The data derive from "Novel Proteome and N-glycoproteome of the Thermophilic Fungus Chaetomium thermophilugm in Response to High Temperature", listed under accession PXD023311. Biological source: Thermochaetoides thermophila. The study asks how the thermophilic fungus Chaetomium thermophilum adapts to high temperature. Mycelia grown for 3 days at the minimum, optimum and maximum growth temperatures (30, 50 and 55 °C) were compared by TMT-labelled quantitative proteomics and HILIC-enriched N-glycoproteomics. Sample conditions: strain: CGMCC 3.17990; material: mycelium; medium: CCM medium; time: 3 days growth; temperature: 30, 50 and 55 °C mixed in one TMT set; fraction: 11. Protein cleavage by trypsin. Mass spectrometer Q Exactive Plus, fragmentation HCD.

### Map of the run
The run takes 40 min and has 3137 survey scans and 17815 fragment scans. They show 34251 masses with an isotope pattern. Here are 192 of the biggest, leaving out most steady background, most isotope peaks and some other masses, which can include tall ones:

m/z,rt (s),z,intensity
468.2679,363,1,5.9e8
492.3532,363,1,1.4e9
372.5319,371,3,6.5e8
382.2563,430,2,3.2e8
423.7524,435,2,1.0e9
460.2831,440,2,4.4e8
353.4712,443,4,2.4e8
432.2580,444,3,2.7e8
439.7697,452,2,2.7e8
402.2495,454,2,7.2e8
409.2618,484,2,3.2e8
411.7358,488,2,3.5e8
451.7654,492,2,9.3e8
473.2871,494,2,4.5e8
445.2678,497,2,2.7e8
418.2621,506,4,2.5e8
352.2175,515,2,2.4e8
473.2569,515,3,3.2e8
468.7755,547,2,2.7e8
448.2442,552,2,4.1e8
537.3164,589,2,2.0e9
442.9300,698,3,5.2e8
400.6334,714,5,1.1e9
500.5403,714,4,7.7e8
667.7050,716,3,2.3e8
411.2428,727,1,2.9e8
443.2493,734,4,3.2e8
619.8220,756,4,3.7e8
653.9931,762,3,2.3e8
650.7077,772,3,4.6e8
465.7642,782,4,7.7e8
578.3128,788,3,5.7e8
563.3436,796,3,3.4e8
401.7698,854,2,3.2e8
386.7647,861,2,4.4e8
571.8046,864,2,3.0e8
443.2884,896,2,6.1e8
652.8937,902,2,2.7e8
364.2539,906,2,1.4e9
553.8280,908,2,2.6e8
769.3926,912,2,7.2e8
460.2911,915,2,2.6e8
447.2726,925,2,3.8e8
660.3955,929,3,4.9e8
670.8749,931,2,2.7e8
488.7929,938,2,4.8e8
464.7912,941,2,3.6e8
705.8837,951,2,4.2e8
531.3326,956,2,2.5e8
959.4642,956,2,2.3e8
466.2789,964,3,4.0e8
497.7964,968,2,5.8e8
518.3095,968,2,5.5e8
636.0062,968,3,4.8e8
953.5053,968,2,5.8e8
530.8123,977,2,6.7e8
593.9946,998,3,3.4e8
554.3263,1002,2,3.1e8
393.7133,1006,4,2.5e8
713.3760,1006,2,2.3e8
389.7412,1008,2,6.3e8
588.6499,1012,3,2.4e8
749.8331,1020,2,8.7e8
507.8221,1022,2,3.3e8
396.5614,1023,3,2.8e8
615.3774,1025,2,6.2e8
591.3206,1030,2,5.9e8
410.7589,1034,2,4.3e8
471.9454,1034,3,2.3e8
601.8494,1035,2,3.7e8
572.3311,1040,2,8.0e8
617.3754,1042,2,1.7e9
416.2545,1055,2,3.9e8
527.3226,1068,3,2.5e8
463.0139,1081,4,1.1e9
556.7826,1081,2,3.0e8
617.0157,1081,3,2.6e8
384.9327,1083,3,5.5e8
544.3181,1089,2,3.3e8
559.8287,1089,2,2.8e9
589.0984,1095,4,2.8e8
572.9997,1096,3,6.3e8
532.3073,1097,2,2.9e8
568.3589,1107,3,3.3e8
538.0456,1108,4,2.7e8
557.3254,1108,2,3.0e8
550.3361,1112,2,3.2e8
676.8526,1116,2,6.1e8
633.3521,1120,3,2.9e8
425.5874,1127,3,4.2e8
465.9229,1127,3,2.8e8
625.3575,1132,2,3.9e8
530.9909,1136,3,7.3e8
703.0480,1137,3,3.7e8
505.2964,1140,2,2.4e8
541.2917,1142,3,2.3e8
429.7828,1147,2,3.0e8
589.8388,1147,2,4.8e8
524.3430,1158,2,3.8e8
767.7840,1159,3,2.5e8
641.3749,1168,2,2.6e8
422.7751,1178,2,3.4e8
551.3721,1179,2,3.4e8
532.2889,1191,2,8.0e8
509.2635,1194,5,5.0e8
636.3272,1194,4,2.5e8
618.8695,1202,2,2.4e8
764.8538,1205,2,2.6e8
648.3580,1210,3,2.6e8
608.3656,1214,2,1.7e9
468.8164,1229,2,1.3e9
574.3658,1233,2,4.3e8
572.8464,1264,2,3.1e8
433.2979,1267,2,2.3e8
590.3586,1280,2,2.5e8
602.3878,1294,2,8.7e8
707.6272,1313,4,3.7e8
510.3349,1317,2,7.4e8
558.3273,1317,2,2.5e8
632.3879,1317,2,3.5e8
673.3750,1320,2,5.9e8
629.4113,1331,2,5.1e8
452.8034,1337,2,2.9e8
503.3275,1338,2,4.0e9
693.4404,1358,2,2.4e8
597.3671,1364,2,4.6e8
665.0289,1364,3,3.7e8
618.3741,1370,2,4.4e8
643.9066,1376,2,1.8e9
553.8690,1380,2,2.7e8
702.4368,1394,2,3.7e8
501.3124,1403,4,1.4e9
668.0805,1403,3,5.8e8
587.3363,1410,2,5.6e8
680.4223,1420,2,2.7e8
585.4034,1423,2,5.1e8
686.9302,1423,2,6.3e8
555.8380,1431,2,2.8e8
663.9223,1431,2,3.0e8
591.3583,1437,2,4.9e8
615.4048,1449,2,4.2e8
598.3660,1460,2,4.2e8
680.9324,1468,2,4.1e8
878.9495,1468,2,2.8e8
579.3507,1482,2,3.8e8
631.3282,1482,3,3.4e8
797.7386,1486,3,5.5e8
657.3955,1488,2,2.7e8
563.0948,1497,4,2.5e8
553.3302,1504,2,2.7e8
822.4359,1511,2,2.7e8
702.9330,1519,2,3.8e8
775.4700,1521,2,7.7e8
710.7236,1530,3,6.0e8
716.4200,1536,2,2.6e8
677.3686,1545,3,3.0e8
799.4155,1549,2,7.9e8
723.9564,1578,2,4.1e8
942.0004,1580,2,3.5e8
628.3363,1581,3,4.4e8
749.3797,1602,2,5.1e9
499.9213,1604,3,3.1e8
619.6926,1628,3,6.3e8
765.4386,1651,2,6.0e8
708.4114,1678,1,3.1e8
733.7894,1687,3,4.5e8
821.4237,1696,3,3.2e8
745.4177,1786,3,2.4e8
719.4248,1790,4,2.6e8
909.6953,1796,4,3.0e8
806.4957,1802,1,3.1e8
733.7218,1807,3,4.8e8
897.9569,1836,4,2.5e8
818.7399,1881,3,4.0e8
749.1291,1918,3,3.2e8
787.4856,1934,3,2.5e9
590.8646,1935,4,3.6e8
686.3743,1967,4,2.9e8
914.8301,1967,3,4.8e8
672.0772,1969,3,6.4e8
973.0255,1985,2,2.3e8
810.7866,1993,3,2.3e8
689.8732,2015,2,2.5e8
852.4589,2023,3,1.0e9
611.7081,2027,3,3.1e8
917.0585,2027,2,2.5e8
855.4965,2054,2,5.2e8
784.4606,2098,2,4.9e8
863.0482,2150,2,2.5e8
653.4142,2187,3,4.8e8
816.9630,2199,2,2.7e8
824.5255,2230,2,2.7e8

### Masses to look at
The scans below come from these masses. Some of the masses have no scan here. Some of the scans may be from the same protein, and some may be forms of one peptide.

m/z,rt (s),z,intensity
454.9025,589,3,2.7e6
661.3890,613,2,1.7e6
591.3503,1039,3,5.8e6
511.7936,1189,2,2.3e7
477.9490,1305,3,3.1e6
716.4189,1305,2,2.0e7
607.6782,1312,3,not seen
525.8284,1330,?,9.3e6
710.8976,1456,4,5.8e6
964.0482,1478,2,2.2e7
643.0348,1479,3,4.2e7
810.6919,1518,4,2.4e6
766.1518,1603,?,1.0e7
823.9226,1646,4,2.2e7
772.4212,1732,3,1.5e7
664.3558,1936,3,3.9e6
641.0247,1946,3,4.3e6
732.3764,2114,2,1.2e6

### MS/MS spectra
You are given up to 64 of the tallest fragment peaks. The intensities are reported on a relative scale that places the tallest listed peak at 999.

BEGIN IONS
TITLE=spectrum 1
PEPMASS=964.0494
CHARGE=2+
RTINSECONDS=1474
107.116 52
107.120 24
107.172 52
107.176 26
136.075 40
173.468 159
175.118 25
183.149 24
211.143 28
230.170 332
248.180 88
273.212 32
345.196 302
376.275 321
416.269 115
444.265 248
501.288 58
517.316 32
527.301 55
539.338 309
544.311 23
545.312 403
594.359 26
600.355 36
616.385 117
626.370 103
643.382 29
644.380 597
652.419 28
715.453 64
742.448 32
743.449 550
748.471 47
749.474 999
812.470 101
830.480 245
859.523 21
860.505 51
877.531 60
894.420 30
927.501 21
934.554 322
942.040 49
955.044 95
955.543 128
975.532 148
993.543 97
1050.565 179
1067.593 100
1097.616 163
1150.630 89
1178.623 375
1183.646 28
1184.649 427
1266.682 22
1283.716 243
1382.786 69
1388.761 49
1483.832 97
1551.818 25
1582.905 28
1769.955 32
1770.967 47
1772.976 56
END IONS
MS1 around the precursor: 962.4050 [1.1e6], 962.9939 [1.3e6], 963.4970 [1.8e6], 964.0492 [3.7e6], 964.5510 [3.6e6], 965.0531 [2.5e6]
Leading candidate: [+229.1629]-DVTVVSYGQPLYK[+229.1629]
Certainty: high
Protein: 2-oxoisovalerate dehydrogenase subunit beta, mitochondrial (CTHT_0041430, P9WF02, Chaetomium thermophilum)
Fragment ions:
imm(Y)	136.075
internal PL-CO	183.149
internal PL	211.143
tag ion	230.170
b1	345.196
y1	376.275
a2	416.269
b2	444.265
a3	517.316
b3-H2O	527.301
y2	539.338
b3	545.312
a4	616.385
b4-H2O	626.370
b4	644.380
y3	652.419
a5	715.453
b5	743.449
y4	749.474
b6-H2O	812.470
b6	830.480
y5-NH3	860.505
y5	877.531
y6	934.554
precursor-H2O^2+	955.044
precursor-NH3^2+	955.543
b7-H2O	975.532
b7	993.543
b8	1050.565
y7	1097.616
a9	1150.630
b9	1178.623
y8	1184.649
y9-NH3	1266.682
y9	1283.716
y10	1382.786
b11	1388.761
y11	1483.832
b12	1551.818
y12	1582.905

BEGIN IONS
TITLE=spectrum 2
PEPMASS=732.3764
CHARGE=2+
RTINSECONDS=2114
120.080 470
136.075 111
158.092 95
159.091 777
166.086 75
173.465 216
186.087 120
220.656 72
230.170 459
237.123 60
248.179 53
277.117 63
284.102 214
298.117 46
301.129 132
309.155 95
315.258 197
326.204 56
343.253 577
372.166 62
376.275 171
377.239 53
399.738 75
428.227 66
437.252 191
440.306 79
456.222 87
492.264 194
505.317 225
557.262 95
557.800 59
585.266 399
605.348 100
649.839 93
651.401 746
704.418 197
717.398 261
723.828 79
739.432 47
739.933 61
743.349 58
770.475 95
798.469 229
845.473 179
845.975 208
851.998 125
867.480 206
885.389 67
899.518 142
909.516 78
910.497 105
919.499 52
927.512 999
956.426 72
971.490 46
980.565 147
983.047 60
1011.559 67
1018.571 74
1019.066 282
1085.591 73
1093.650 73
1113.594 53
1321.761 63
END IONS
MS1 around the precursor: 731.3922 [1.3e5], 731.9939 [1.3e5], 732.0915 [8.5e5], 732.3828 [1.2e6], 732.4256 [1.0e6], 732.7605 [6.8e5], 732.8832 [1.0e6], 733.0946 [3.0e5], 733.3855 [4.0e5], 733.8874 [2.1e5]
Leading candidate: [+229.1629]-IPPNFEWNAF
Certainty: high
Protein: PH domain-containing protein (CTHT_0043960, G0S8Z2, Chaetomium thermophilum)
Fragment ions:
imm(F)	120.080
internal NA-CO	158.092
imm(W)	159.091
y1	166.086
internal NA	186.087
tag ion	230.170
y2	237.123
internal FE	277.117
internal WN	301.129
internal PPN	309.155
a1	315.258
b1	343.253
internal WNA	372.166
b2	440.306
internal PPNF	456.222
internal PPNFE	585.266
b4	651.401
a5	770.475
b5	798.469
a6	899.518
b6	927.512
a7	1085.591
b7	1113.594

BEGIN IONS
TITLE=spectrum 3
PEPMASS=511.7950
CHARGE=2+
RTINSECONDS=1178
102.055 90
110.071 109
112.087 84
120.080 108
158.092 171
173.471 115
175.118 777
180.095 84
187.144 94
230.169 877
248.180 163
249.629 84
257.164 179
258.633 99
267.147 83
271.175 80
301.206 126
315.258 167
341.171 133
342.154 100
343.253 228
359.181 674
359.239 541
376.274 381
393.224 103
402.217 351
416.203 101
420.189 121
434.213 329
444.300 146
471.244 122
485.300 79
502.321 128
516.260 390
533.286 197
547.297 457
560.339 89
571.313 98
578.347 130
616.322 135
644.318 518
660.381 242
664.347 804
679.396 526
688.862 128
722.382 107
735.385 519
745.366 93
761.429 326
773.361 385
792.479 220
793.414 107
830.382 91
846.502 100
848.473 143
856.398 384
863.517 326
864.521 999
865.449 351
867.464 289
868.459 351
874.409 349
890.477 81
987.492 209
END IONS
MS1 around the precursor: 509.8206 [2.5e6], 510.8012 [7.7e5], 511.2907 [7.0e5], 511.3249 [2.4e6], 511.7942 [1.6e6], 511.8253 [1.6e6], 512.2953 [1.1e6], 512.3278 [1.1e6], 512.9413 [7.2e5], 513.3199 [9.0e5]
Leading candidate: [+229.1629]-AFTDALR
Certainty: medium
Protein: Major facilitator superfamily (MFS) profile domain-containing protein (CTHT_0033850, G0S5W4, Chaetomium thermophilum), if the peptide is right
Fragment ions:
imm(R-NH3)	112.087
imm(F)	120.080
y1-NH3	158.092
y1	175.118
tag ion	230.169
y2-NH3	271.175
b1	301.206
y3	359.239
b4	664.347
y6	722.382
b5	735.385
b6	848.473

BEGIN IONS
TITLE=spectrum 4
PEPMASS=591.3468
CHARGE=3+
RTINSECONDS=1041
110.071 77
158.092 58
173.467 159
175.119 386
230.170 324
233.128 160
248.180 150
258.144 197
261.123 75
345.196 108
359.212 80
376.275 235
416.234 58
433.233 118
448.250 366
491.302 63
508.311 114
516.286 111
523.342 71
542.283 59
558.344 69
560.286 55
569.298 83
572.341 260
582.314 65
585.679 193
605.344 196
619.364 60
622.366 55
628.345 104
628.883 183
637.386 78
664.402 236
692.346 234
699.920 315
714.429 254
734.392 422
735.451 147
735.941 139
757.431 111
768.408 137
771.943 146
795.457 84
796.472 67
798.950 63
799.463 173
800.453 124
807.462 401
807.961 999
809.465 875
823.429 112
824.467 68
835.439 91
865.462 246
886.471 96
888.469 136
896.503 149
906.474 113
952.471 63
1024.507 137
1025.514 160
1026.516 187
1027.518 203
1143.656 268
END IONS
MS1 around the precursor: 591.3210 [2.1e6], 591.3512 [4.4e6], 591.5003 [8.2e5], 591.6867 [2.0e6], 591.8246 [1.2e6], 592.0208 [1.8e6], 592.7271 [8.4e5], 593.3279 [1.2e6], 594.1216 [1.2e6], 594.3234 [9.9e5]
Leading candidate: [+229.1629]-DALK[+229.1629]EQIAAAQR
Certainty: fairly high
Protein: Kinetochore protein SPC25 (CTHT_0002500, G0RZC7, Chaetomium thermophilum)
Fragment ions:
y1-NH3	158.092
y1	175.119
tag ion	230.170
b1	345.196
b2	416.234
b5^2+	508.311
y5	516.286
b6^2+	572.341
precursor-NH3^3+	585.679
y9^2+	622.366
b7^2+	628.883
b8^2+	664.402
b9^2+	699.920
y11^2+	714.429
y7	757.431
b11^2+	799.463
y8	886.471
Probable co-eluting peptide: [+229.1629]-EFIDTATR [z=2] - y4 448.250, b3 619.364, b4 734.392, y7 823.429, b5 835.439, b6 906.474

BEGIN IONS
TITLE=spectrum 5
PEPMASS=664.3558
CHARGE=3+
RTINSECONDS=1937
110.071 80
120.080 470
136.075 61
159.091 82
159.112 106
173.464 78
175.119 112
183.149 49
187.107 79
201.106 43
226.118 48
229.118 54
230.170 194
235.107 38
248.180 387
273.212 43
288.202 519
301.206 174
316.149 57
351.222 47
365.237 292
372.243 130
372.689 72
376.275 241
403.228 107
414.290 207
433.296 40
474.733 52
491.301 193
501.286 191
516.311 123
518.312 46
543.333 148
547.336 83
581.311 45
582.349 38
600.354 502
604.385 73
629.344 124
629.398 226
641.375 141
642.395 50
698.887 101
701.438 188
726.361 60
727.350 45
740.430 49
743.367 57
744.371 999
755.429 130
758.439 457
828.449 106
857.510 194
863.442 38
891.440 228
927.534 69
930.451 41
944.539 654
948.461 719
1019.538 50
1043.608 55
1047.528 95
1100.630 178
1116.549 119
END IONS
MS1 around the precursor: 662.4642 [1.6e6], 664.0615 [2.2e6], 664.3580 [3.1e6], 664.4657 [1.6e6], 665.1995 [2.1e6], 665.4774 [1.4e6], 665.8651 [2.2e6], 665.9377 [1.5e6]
Leading candidate: [+229.1629]-AAEQDFGVSVELIDLR
Certainty: high
Protein: 2-oxoisovalerate dehydrogenase subunit beta, mitochondrial (CTHT_0041430, P9WF02, Chaetomium thermophilum)
Fragment ions:
imm(F)	120.080
internal VS-CO	159.112
y1	175.119
internal VS	187.107
internal VE	229.118
tag ion	230.170
a1	273.212
y2	288.202
b1	301.206
internal SVE	316.149
b2	372.243
y3	403.228
b3	501.286
y4	516.311
b4	629.344
y5	629.398
b5-H2O	726.361
b5-NH3	727.350
y6-H2O	740.430
b5	744.371
y6	758.439
y7	857.510
a6	863.442
b6	891.440
b7-H2O	930.451
y8	944.539
b7	948.461
a8	1019.538
y9	1043.608
b8	1047.528
y10	1100.630
b9-H2O	1116.549

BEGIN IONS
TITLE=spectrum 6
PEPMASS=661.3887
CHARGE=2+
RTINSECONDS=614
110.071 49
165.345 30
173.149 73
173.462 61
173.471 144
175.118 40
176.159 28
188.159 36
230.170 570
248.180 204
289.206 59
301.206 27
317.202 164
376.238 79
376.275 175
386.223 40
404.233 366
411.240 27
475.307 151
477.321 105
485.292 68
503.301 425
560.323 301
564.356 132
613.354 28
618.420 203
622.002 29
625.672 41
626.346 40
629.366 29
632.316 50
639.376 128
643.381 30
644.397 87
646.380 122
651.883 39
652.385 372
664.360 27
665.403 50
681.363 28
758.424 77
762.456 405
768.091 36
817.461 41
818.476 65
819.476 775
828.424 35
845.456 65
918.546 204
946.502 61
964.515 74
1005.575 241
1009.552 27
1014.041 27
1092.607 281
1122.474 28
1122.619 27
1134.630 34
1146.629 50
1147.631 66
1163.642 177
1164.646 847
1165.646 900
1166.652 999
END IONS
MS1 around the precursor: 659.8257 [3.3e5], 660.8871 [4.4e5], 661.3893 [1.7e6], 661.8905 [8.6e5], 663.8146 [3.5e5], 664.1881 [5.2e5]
Leading candidate: [+229.1629]-SSVGPTSTK[+229.1629]
Certainty: high
Protein: Nucleoporin NUP82 (NUP82, G0S4F3, Chaetomium thermophilum)
Fragment ions:
tag ion	230.170
a1	289.206
b1	317.202
a2	376.238
y1	376.275
b2-H2O	386.223
b2	404.233
a3	475.307
y2	477.321
b3-H2O	485.292
b3	503.301
b4	560.323
y3	564.356
precursor-H2O^2+	652.385
y4	665.403
b6	758.424
y5	762.456
a7	817.461
y6	819.476
b7	845.456
y7	918.546
b8	946.502
y8	1005.575

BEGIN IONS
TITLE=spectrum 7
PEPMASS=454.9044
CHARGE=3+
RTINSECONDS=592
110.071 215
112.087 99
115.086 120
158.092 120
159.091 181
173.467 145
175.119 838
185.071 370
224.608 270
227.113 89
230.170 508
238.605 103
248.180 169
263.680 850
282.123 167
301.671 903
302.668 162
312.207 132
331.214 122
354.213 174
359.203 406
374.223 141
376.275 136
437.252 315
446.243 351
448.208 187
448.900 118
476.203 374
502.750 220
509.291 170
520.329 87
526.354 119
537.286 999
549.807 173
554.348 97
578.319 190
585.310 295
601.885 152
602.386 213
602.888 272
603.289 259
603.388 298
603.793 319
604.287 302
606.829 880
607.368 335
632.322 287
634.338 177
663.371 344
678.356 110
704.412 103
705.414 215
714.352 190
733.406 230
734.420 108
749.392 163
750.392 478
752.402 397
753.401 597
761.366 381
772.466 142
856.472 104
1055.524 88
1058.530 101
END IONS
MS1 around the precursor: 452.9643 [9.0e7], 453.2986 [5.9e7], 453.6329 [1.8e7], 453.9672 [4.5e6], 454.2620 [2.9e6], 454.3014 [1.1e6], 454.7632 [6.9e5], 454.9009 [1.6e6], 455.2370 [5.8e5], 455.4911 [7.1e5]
Leading candidate: [+229.1629]-ESWESRPSR
Certainty: low
Protein: Nucleoporin NUP82 (NUP82, G0S4F3, Chaetomium thermophilum), if the peptide is right
Fragment ions:
imm(R-NH3)	112.087
y1-NH3	158.092
imm(W)	159.091
y1	175.119
tag ion	230.170
y5^2+	301.671
a1	331.214
y3	359.203
b2	446.243
precursor-H2O^3+	448.900
b6^2+	502.750
y5-NH3	585.310
b3	632.322
y6-NH3	714.352
b4	761.366

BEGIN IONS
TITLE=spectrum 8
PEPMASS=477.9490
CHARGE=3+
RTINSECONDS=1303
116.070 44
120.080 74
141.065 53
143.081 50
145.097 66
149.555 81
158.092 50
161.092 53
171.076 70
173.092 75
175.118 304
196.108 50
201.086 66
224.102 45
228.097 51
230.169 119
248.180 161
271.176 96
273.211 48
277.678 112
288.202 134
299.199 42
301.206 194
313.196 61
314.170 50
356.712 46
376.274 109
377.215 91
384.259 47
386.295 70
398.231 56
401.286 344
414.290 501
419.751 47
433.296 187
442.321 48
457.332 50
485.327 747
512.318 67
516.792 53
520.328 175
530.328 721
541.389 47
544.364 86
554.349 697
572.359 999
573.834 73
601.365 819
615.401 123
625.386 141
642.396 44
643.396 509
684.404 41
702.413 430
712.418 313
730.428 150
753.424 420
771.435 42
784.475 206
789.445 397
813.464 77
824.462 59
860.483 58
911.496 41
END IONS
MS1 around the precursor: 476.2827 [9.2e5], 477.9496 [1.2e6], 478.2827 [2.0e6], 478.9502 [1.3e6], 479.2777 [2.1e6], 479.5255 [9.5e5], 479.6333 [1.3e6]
Leading candidate: [+229.1629]-AIASASTAELLR
Certainty: high
Protein: ubiquitinyl hydrolase 1 (CTHT_0063590, G0SEF8, Chaetomium thermophilum)
Fragment ions:
internal TA-CO	145.097
y1-NH3	158.092
internal TA	173.092
y1	175.118
internal AE	201.086
tag ion	230.169
y2-NH3	271.176
a1	273.211
y2	288.202
b1	301.206
internal AEL	314.170
y3-NH3	384.259
a2	386.295
y3	401.286
b2	414.290
a3	457.332
b3	485.327
y4-H2O	512.318
y4	530.328
a4	544.364
b4-H2O	554.349
b4	572.359
y5	601.365
a5	615.401
b5-H2O	625.386
b5	643.396
y6-H2O	684.404
y6	702.413
b6-H2O	712.418
b6	730.428
y7-H2O	771.435
y7	789.445
b7-H2O	813.464
y8	860.483

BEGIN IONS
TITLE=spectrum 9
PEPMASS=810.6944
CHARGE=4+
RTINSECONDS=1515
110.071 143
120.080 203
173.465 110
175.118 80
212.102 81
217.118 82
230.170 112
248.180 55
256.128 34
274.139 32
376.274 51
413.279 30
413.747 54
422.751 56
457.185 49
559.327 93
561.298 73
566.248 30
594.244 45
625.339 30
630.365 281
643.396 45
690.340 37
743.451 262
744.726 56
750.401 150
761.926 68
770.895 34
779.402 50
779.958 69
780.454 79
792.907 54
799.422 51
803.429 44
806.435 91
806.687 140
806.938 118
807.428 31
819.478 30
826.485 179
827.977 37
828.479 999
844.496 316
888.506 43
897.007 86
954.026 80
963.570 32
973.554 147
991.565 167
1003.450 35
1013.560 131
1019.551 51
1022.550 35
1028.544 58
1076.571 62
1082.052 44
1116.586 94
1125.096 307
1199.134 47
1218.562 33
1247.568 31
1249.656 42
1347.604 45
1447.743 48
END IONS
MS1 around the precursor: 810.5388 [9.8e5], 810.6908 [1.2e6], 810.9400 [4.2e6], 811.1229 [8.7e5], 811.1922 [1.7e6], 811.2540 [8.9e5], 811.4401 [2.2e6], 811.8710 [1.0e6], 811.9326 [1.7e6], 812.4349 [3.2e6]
Leading candidate: [+229.1629]-TVEAITFPNMNHPSTK[+229.1629]PLIEGSLER
Certainty: high
Protein: PH domain-containing protein (CTHT_0043960, G0S8Z2, Chaetomium thermophilum)
Fragment ions:
imm(H)	110.071
imm(F)	120.080
y1	175.118
internal PN	212.102
tag ion	230.170
internal PNMN	457.185
b3	559.327
y5	561.298
internal PNMNH	594.244
b4	630.365
internal PSTK[+229.1629]	643.396
y6	690.340
b5	743.451
y18^3+	750.401
y12^2+	779.958
y12^2+ iso1	780.454
b12^2+	792.907
y19^3+	799.422
y7	803.429
precursor-NH3^4+	806.435
precursor-NH3^4+ iso1	806.687
precursor-NH3^4+ iso2	806.938
y13-H2O^2+	819.478
b6-H2O	826.485
y13^2+	828.479
b6	844.496
y14^2+	897.007
y15^2+	954.026
a7	963.570
b7-H2O	973.554
b7	991.565
y9	1013.560
y16^2+	1019.551
b24^3+	1022.550
y17^2+	1076.571
y18-NH3^2+	1116.586
y18^2+	1125.096
b11	1447.743

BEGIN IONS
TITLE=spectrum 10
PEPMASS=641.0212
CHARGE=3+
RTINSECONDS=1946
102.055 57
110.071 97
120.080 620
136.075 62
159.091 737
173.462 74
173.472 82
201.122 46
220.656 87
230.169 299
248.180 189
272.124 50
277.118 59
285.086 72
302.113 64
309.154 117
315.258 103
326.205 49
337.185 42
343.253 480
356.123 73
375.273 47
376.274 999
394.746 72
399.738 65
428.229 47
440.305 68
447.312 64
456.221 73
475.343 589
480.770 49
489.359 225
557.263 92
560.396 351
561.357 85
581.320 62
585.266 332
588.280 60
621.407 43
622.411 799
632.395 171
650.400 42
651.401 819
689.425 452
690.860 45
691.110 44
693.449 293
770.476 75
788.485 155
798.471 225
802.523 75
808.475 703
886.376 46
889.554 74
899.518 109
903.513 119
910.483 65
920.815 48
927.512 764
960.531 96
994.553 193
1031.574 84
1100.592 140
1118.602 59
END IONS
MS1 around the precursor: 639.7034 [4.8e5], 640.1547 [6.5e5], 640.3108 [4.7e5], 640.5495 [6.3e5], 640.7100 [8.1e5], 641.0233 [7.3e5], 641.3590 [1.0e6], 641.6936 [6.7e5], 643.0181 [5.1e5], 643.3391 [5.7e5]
Compared with scan 2, the neutral mass is about 457.30 Da heavier. Recurring here: scan 2's b1, b2, b4, b5 and b6.
Leading candidate: [+229.1629]-IPPNFEWN[+0.9840]AFVK[+229.1629]
Certainty: high
Protein: PH domain-containing protein (CTHT_0043960, G0S8Z2, Chaetomium thermophilum)
Fragment ions:
imm(E)	102.055
imm(F)	120.080
imm(W)	159.091
tag ion	230.169
internal FE	277.118
internal WN[+0.9840]	302.113
internal PPN	309.154
a1	315.258
b1	343.253
y1	376.274
b2	440.305
internal PPNF	456.221
y2	475.343
internal PPNFE	585.266
y3	622.411
b4	651.401
y4	693.449
a5	770.476
b5	798.471
y5	808.475
a6	899.518
b6-NH3	910.483
b6	927.512
y6	994.553

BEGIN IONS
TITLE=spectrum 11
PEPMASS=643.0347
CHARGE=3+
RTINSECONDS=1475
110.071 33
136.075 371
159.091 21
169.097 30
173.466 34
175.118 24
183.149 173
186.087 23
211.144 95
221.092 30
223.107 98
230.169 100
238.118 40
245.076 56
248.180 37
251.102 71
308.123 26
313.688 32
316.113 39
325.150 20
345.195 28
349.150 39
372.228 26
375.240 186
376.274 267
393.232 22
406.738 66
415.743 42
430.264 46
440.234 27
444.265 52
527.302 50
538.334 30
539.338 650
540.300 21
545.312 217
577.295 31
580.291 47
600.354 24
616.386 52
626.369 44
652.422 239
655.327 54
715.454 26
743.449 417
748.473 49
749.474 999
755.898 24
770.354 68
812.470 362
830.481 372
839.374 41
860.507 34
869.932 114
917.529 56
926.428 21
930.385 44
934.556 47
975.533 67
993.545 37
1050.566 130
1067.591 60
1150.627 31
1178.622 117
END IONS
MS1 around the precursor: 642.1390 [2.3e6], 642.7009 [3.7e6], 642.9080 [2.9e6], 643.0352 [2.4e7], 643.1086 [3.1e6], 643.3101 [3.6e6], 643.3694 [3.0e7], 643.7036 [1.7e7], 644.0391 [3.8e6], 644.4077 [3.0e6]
Same neutral mass as scan 1, at another charge and at about the same time. Shared peaks include that scan's b7, b8, b9, y1, y2, y3, y4 and y6.
Leading candidate: [+229.1629]-DVTVVSYGQPLYK[+229.1629]
Certainty: high
Protein: 2-oxoisovalerate dehydrogenase subunit beta, mitochondrial (CTHT_0041430, P9WF02, Chaetomium thermophilum)
Fragment ions:
imm(Y)	136.075
internal PL-CO	183.149
internal GQ	186.087
internal PL	211.144
internal YG	221.092
internal SY-CO	223.107
tag ion	230.169
internal SY	251.102
internal SYG	308.123
b1	345.195
internal YGQ	349.150
y4^2+	375.240
y1	376.274
b2	444.265
b3-H2O	527.302
y2	539.338
b3	545.312
b4-H2O	626.369
y3	652.422
a5	715.454
b5	743.449
y4	749.474
b6-H2O	812.470
b6	830.481
y5-NH3	860.507
y6-NH3	917.529
y6	934.556
b7-H2O	975.533
b7	993.545
b8	1050.566
a9	1150.627
b9	1178.622
Probable co-eluting peptide: [+229.1629]-YFDDC[+57.0215]LDEALPNK[+229.1629]EDWYHHQR [z=5] - y1 175.118, y3 440.234, b2 540.300, y4 577.295, b3 655.327, b4 770.354, b5 930.385

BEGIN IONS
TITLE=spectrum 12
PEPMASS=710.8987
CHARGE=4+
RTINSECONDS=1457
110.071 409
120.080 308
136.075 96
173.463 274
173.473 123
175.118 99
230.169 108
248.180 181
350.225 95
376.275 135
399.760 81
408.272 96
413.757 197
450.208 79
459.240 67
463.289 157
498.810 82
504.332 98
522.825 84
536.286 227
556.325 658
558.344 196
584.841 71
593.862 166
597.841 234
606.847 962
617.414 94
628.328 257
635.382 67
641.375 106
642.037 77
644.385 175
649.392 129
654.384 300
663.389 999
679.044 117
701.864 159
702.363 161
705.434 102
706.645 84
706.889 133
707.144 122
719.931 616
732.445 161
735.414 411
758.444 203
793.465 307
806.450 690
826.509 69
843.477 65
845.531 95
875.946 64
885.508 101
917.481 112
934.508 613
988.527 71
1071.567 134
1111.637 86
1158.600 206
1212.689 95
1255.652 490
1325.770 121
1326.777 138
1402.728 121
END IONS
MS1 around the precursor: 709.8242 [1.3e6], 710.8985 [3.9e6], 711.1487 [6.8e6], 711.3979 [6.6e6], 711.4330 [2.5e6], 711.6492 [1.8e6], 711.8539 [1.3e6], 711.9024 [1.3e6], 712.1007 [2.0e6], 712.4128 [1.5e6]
Leading candidate: [+229.1629]-RQNVVVADTLIFPSHQAGAGVLYR
Certainty: high
Protein: Major facilitator superfamily (MFS) profile domain-containing protein (CTHT_0033850, G0S5W4, Chaetomium thermophilum)
Fragment ions:
imm(H)	110.071
imm(F)	120.080
imm(Y)	136.075
y1	175.118
tag ion	230.169
b5^2+	413.757
internal PSHQ	450.208
y9-NH3^2+	459.240
b6^2+	463.289
b7^2+	498.810
y10^2+	536.286
b8^2+	556.325
b9-H2O^2+	597.841
b9^2+	606.847
y12^2+	628.328
b10-H2O^2+	654.384
b10^2+	663.389
b16^3+	679.044
y13^2+	701.864
y13^2+ iso1	702.363
precursor-NH3^4+	706.645
b11^2+	719.931
y7	735.414
b12^2+	793.465
y8	806.450
b5	826.509
b14^2+	885.508
y9-NH3	917.481
y9	934.508
y10	1071.567
b8	1111.637
y11	1158.600
b9	1212.689
y12	1255.652
b10	1325.770
b10 iso1	1326.777
y13	1402.728

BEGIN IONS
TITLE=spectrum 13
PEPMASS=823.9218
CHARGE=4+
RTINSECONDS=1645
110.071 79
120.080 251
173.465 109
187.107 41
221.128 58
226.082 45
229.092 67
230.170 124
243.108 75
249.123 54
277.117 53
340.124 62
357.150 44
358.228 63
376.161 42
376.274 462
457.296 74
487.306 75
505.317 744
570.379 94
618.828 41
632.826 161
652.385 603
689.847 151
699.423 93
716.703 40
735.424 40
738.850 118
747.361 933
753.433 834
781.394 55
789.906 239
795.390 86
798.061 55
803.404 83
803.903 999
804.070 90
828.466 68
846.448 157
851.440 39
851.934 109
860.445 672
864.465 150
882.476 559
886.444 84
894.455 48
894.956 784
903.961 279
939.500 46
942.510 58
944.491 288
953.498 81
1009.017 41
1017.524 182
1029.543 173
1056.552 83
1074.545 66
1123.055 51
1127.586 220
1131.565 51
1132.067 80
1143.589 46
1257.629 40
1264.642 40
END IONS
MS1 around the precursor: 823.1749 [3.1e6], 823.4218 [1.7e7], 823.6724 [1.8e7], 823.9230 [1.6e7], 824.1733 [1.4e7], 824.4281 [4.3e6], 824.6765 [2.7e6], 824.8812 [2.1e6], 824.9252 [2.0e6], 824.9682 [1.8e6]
Leading candidate: [+229.1629]-QVIEENNAHNDLISVQNNFETFEK[+229.1629] isolated at M+2
Certainty: high
Protein: PH domain-containing protein (CTHT_0043960, G0S8Z2, Chaetomium thermophilum)
Fragment ions:
imm(H)	110.071
imm(F)	120.080
internal SV	187.107
internal TF-CO	221.128
internal NN	229.092
tag ion	230.170
internal QN	243.108
internal TF	249.123
internal FE	277.117
internal QNN	357.150
b1	358.228
internal NNF	376.161
y1	376.274
b2	457.296
y2-H2O	487.306
y2	505.317
b3	570.379
b9^2+	632.826
y3	652.385
b10^2+	689.847
b4	699.423
y4-H2O	735.424
b11-NH3^2+	738.850
b11^2+	747.361
y4	753.433
b12-NH3^2+	795.390
b12^2+	803.903
b5	828.466
b13-H2O^2+	851.440
b13-NH3^2+	851.934
b13^2+	860.445
y5-H2O	864.465
y5	882.476
b14-H2O^2+	894.956
b14^2+	903.961
b6	942.510
b15-H2O^2+	944.491
b15^2+	953.498
b16-NH3^2+	1009.017
b16^2+	1017.524
y6	1029.543
b7	1056.552
b17^2+	1074.545
b18-NH3^2+	1123.055
b8	1127.586
b18^2+	1131.565
b18^2+ iso1	1132.067
y7	1143.589
y8	1257.629
b9	1264.642

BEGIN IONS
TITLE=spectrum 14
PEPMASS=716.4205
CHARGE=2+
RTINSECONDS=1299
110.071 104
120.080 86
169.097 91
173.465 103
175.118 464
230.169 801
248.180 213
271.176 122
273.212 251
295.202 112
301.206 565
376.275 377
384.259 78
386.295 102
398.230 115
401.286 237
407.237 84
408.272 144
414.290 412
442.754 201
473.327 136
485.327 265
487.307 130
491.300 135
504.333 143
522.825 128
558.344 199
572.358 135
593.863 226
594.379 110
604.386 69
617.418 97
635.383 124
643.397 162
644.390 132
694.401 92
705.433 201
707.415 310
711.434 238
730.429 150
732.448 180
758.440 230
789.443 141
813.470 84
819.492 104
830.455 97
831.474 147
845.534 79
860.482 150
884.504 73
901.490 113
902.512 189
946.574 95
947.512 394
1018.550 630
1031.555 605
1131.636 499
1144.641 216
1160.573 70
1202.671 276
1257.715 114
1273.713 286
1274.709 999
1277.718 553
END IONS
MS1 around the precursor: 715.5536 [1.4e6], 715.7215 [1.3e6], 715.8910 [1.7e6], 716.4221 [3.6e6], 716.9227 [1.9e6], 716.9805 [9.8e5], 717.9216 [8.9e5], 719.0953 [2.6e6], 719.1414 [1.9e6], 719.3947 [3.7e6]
The same neutral mass as scan 8, at another charge and at about the same time. Shared peaks include that scan's b3, b4, b5, b6, y1, y3, y7 and y8.
Leading candidate: [+229.1629]-AIASASTAELLR
Certainty: high
Protein: ubiquitinyl hydrolase 1 (CTHT_0063590, G0SEF8, Chaetomium thermophilum)
Fragment ions:
y1	175.118
tag ion	230.169
y2-NH3	271.176
a1	273.212
b1	301.206
y3-NH3	384.259
a2	386.295
y3	401.286
b2	414.290
b3	485.327
b4	572.358
b5	643.397
precursor-H2O^2+	707.415
b6	730.429
y7	789.443
b7-H2O	813.470
b7	831.474
y8	860.482
b8-H2O	884.504
b8	902.512
y9	947.512
y10	1018.550
b9	1031.555
y11	1131.636
b10	1144.641
b11	1257.715

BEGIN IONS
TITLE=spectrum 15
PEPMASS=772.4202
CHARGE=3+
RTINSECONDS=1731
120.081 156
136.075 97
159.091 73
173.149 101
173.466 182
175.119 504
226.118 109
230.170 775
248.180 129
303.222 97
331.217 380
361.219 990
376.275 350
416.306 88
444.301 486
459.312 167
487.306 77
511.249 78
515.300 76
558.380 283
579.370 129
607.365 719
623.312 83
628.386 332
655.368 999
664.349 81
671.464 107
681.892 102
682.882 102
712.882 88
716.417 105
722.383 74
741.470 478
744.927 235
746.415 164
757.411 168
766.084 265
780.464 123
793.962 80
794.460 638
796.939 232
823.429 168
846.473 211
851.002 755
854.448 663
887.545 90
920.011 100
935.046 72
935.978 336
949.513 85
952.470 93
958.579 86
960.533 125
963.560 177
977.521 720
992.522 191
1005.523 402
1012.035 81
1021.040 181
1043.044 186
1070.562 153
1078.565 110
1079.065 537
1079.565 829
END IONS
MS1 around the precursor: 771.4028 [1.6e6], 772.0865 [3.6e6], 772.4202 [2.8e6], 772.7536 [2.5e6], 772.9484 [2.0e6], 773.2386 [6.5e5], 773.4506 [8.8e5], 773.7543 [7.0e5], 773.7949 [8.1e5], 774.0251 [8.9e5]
Leading candidate: [+229.1629]-TIYPWDK[+229.1629]ETVFN[+0.9840]SVR isolated at M+1
Certainty: fairly high
Protein: 2-oxoisovalerate dehydrogenase subunit beta, mitochondrial (CTHT_0041430, P9WF02, Chaetomium thermophilum)
Fragment ions:
imm(F)	120.081
imm(Y)	136.075
imm(W)	159.091
y1	175.119
tag ion	230.170
a1	303.222
b1	331.217
y3	361.219
a2	416.306
b2	444.301
internal K[+229.1629]E-CO	459.312
internal K[+229.1629]E	487.306
a3	579.370
b3	607.365
y5	623.312
y9^2+	655.368
b7^2+	681.892
y10^2+	712.882
y6	722.383
b8^2+	746.415
precursor-H2O^3+	766.084
b9^2+	796.939
y7	823.429
b10^2+	846.473
y12^2+	854.448
b11^2+	920.011
y13^2+	935.978
y8	952.470
b12^2+	977.521
y14^2+	992.522
b6	1005.523
b13-H2O^2+	1012.035
b13^2+	1021.040
b14^2+	1070.562

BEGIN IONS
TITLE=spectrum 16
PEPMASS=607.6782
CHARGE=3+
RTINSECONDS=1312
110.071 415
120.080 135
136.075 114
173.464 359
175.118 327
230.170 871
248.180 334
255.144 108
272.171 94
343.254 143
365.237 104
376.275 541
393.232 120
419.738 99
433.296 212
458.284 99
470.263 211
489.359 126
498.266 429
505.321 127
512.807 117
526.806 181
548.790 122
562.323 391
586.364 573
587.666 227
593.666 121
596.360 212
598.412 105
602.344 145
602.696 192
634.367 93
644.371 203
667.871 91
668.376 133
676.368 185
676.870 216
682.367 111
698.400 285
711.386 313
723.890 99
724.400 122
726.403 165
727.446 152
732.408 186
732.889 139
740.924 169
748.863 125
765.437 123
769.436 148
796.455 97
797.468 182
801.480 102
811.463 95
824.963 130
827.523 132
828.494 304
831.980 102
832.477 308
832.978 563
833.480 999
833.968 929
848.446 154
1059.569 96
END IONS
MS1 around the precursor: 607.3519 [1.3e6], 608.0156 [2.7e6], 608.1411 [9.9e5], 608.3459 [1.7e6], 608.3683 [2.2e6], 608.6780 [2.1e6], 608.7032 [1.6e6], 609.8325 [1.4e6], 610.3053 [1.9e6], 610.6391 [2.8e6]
Leading candidate: no peptide assigned

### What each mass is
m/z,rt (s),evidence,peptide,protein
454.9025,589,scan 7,[+229.1629]-ESWESRPSR (only a guess),"NUP82, if the peptide is right"
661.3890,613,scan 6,[+229.1629]-SSVGPTSTK[+229.1629],NUP82
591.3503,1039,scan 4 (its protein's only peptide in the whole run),[+229.1629]-DALK[+229.1629]EQIAAAQR,Kinetochore protein SPC25 (G0RZC7) (rests on one peptide)
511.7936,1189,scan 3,[+229.1629]-AFTDALR (uncertain),"Major facilitator superfamily (MFS) profile domain-containing protein (G0S5W4), if the peptide is right"
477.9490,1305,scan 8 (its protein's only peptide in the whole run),[+229.1629]-AIASASTAELLR,ubiquitinyl hydrolase 1 (G0SEF8) (rests on one peptide)
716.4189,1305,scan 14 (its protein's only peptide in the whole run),[+229.1629]-AIASASTAELLR,ubiquitinyl hydrolase 1 (G0SEF8) (rests on one peptide)
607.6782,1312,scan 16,not assigned,-
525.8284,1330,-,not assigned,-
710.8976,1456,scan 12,[+229.1629]-RQNVVVADTLIFPSHQAGAGVLYR,Major facilitator superfamily (MFS) profile domain-containing protein (G0S5W4)
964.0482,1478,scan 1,[+229.1629]-DVTVVSYGQPLYK[+229.1629],CTHT_0041430
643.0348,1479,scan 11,[+229.1629]-DVTVVSYGQPLYK[+229.1629],CTHT_0041430
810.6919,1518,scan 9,[+229.1629]-TVEAITFPNMNHPSTK[+229.1629]PLIEGSLER,PH domain-containing protein (G0S8Z2)
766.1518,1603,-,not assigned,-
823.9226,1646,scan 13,[+229.1629]-QVIEENNAHNDLISVQNNFETFEK[+229.1629] isolated at M+2,PH domain-containing protein (G0S8Z2)
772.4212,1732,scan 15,[+229.1629]-TIYPWDK[+229.1629]ETVFN[+0.9840]SVR isolated at M+1,CTHT_0041430
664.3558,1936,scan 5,[+229.1629]-AAEQDFGVSVELIDLR,CTHT_0041430
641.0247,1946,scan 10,[+229.1629]-IPPNFEWN[+0.9840]AFVK[+229.1629],PH domain-containing protein (G0S8Z2)
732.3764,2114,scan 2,[+229.1629]-IPPNFEWNAF,PH domain-containing protein (G0S8Z2)

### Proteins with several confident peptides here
- Scans 1, 5, 11 and 15: 3 peptides of 2-oxoisovalerate dehydrogenase subunit beta, mitochondrial (CTHT_0041430, P9WF02, Chaetomium thermophilum). These scans cover residues 287-299 and 306-336 of its 469 residues.
- Scans 2, 9, 10 and 13: 4 peptides of PH domain-containing protein (CTHT_0043960, G0S8Z2, Chaetomium thermophilum). These scans cover residues 262-285, 323-334 and 349-373 of its 550 residues.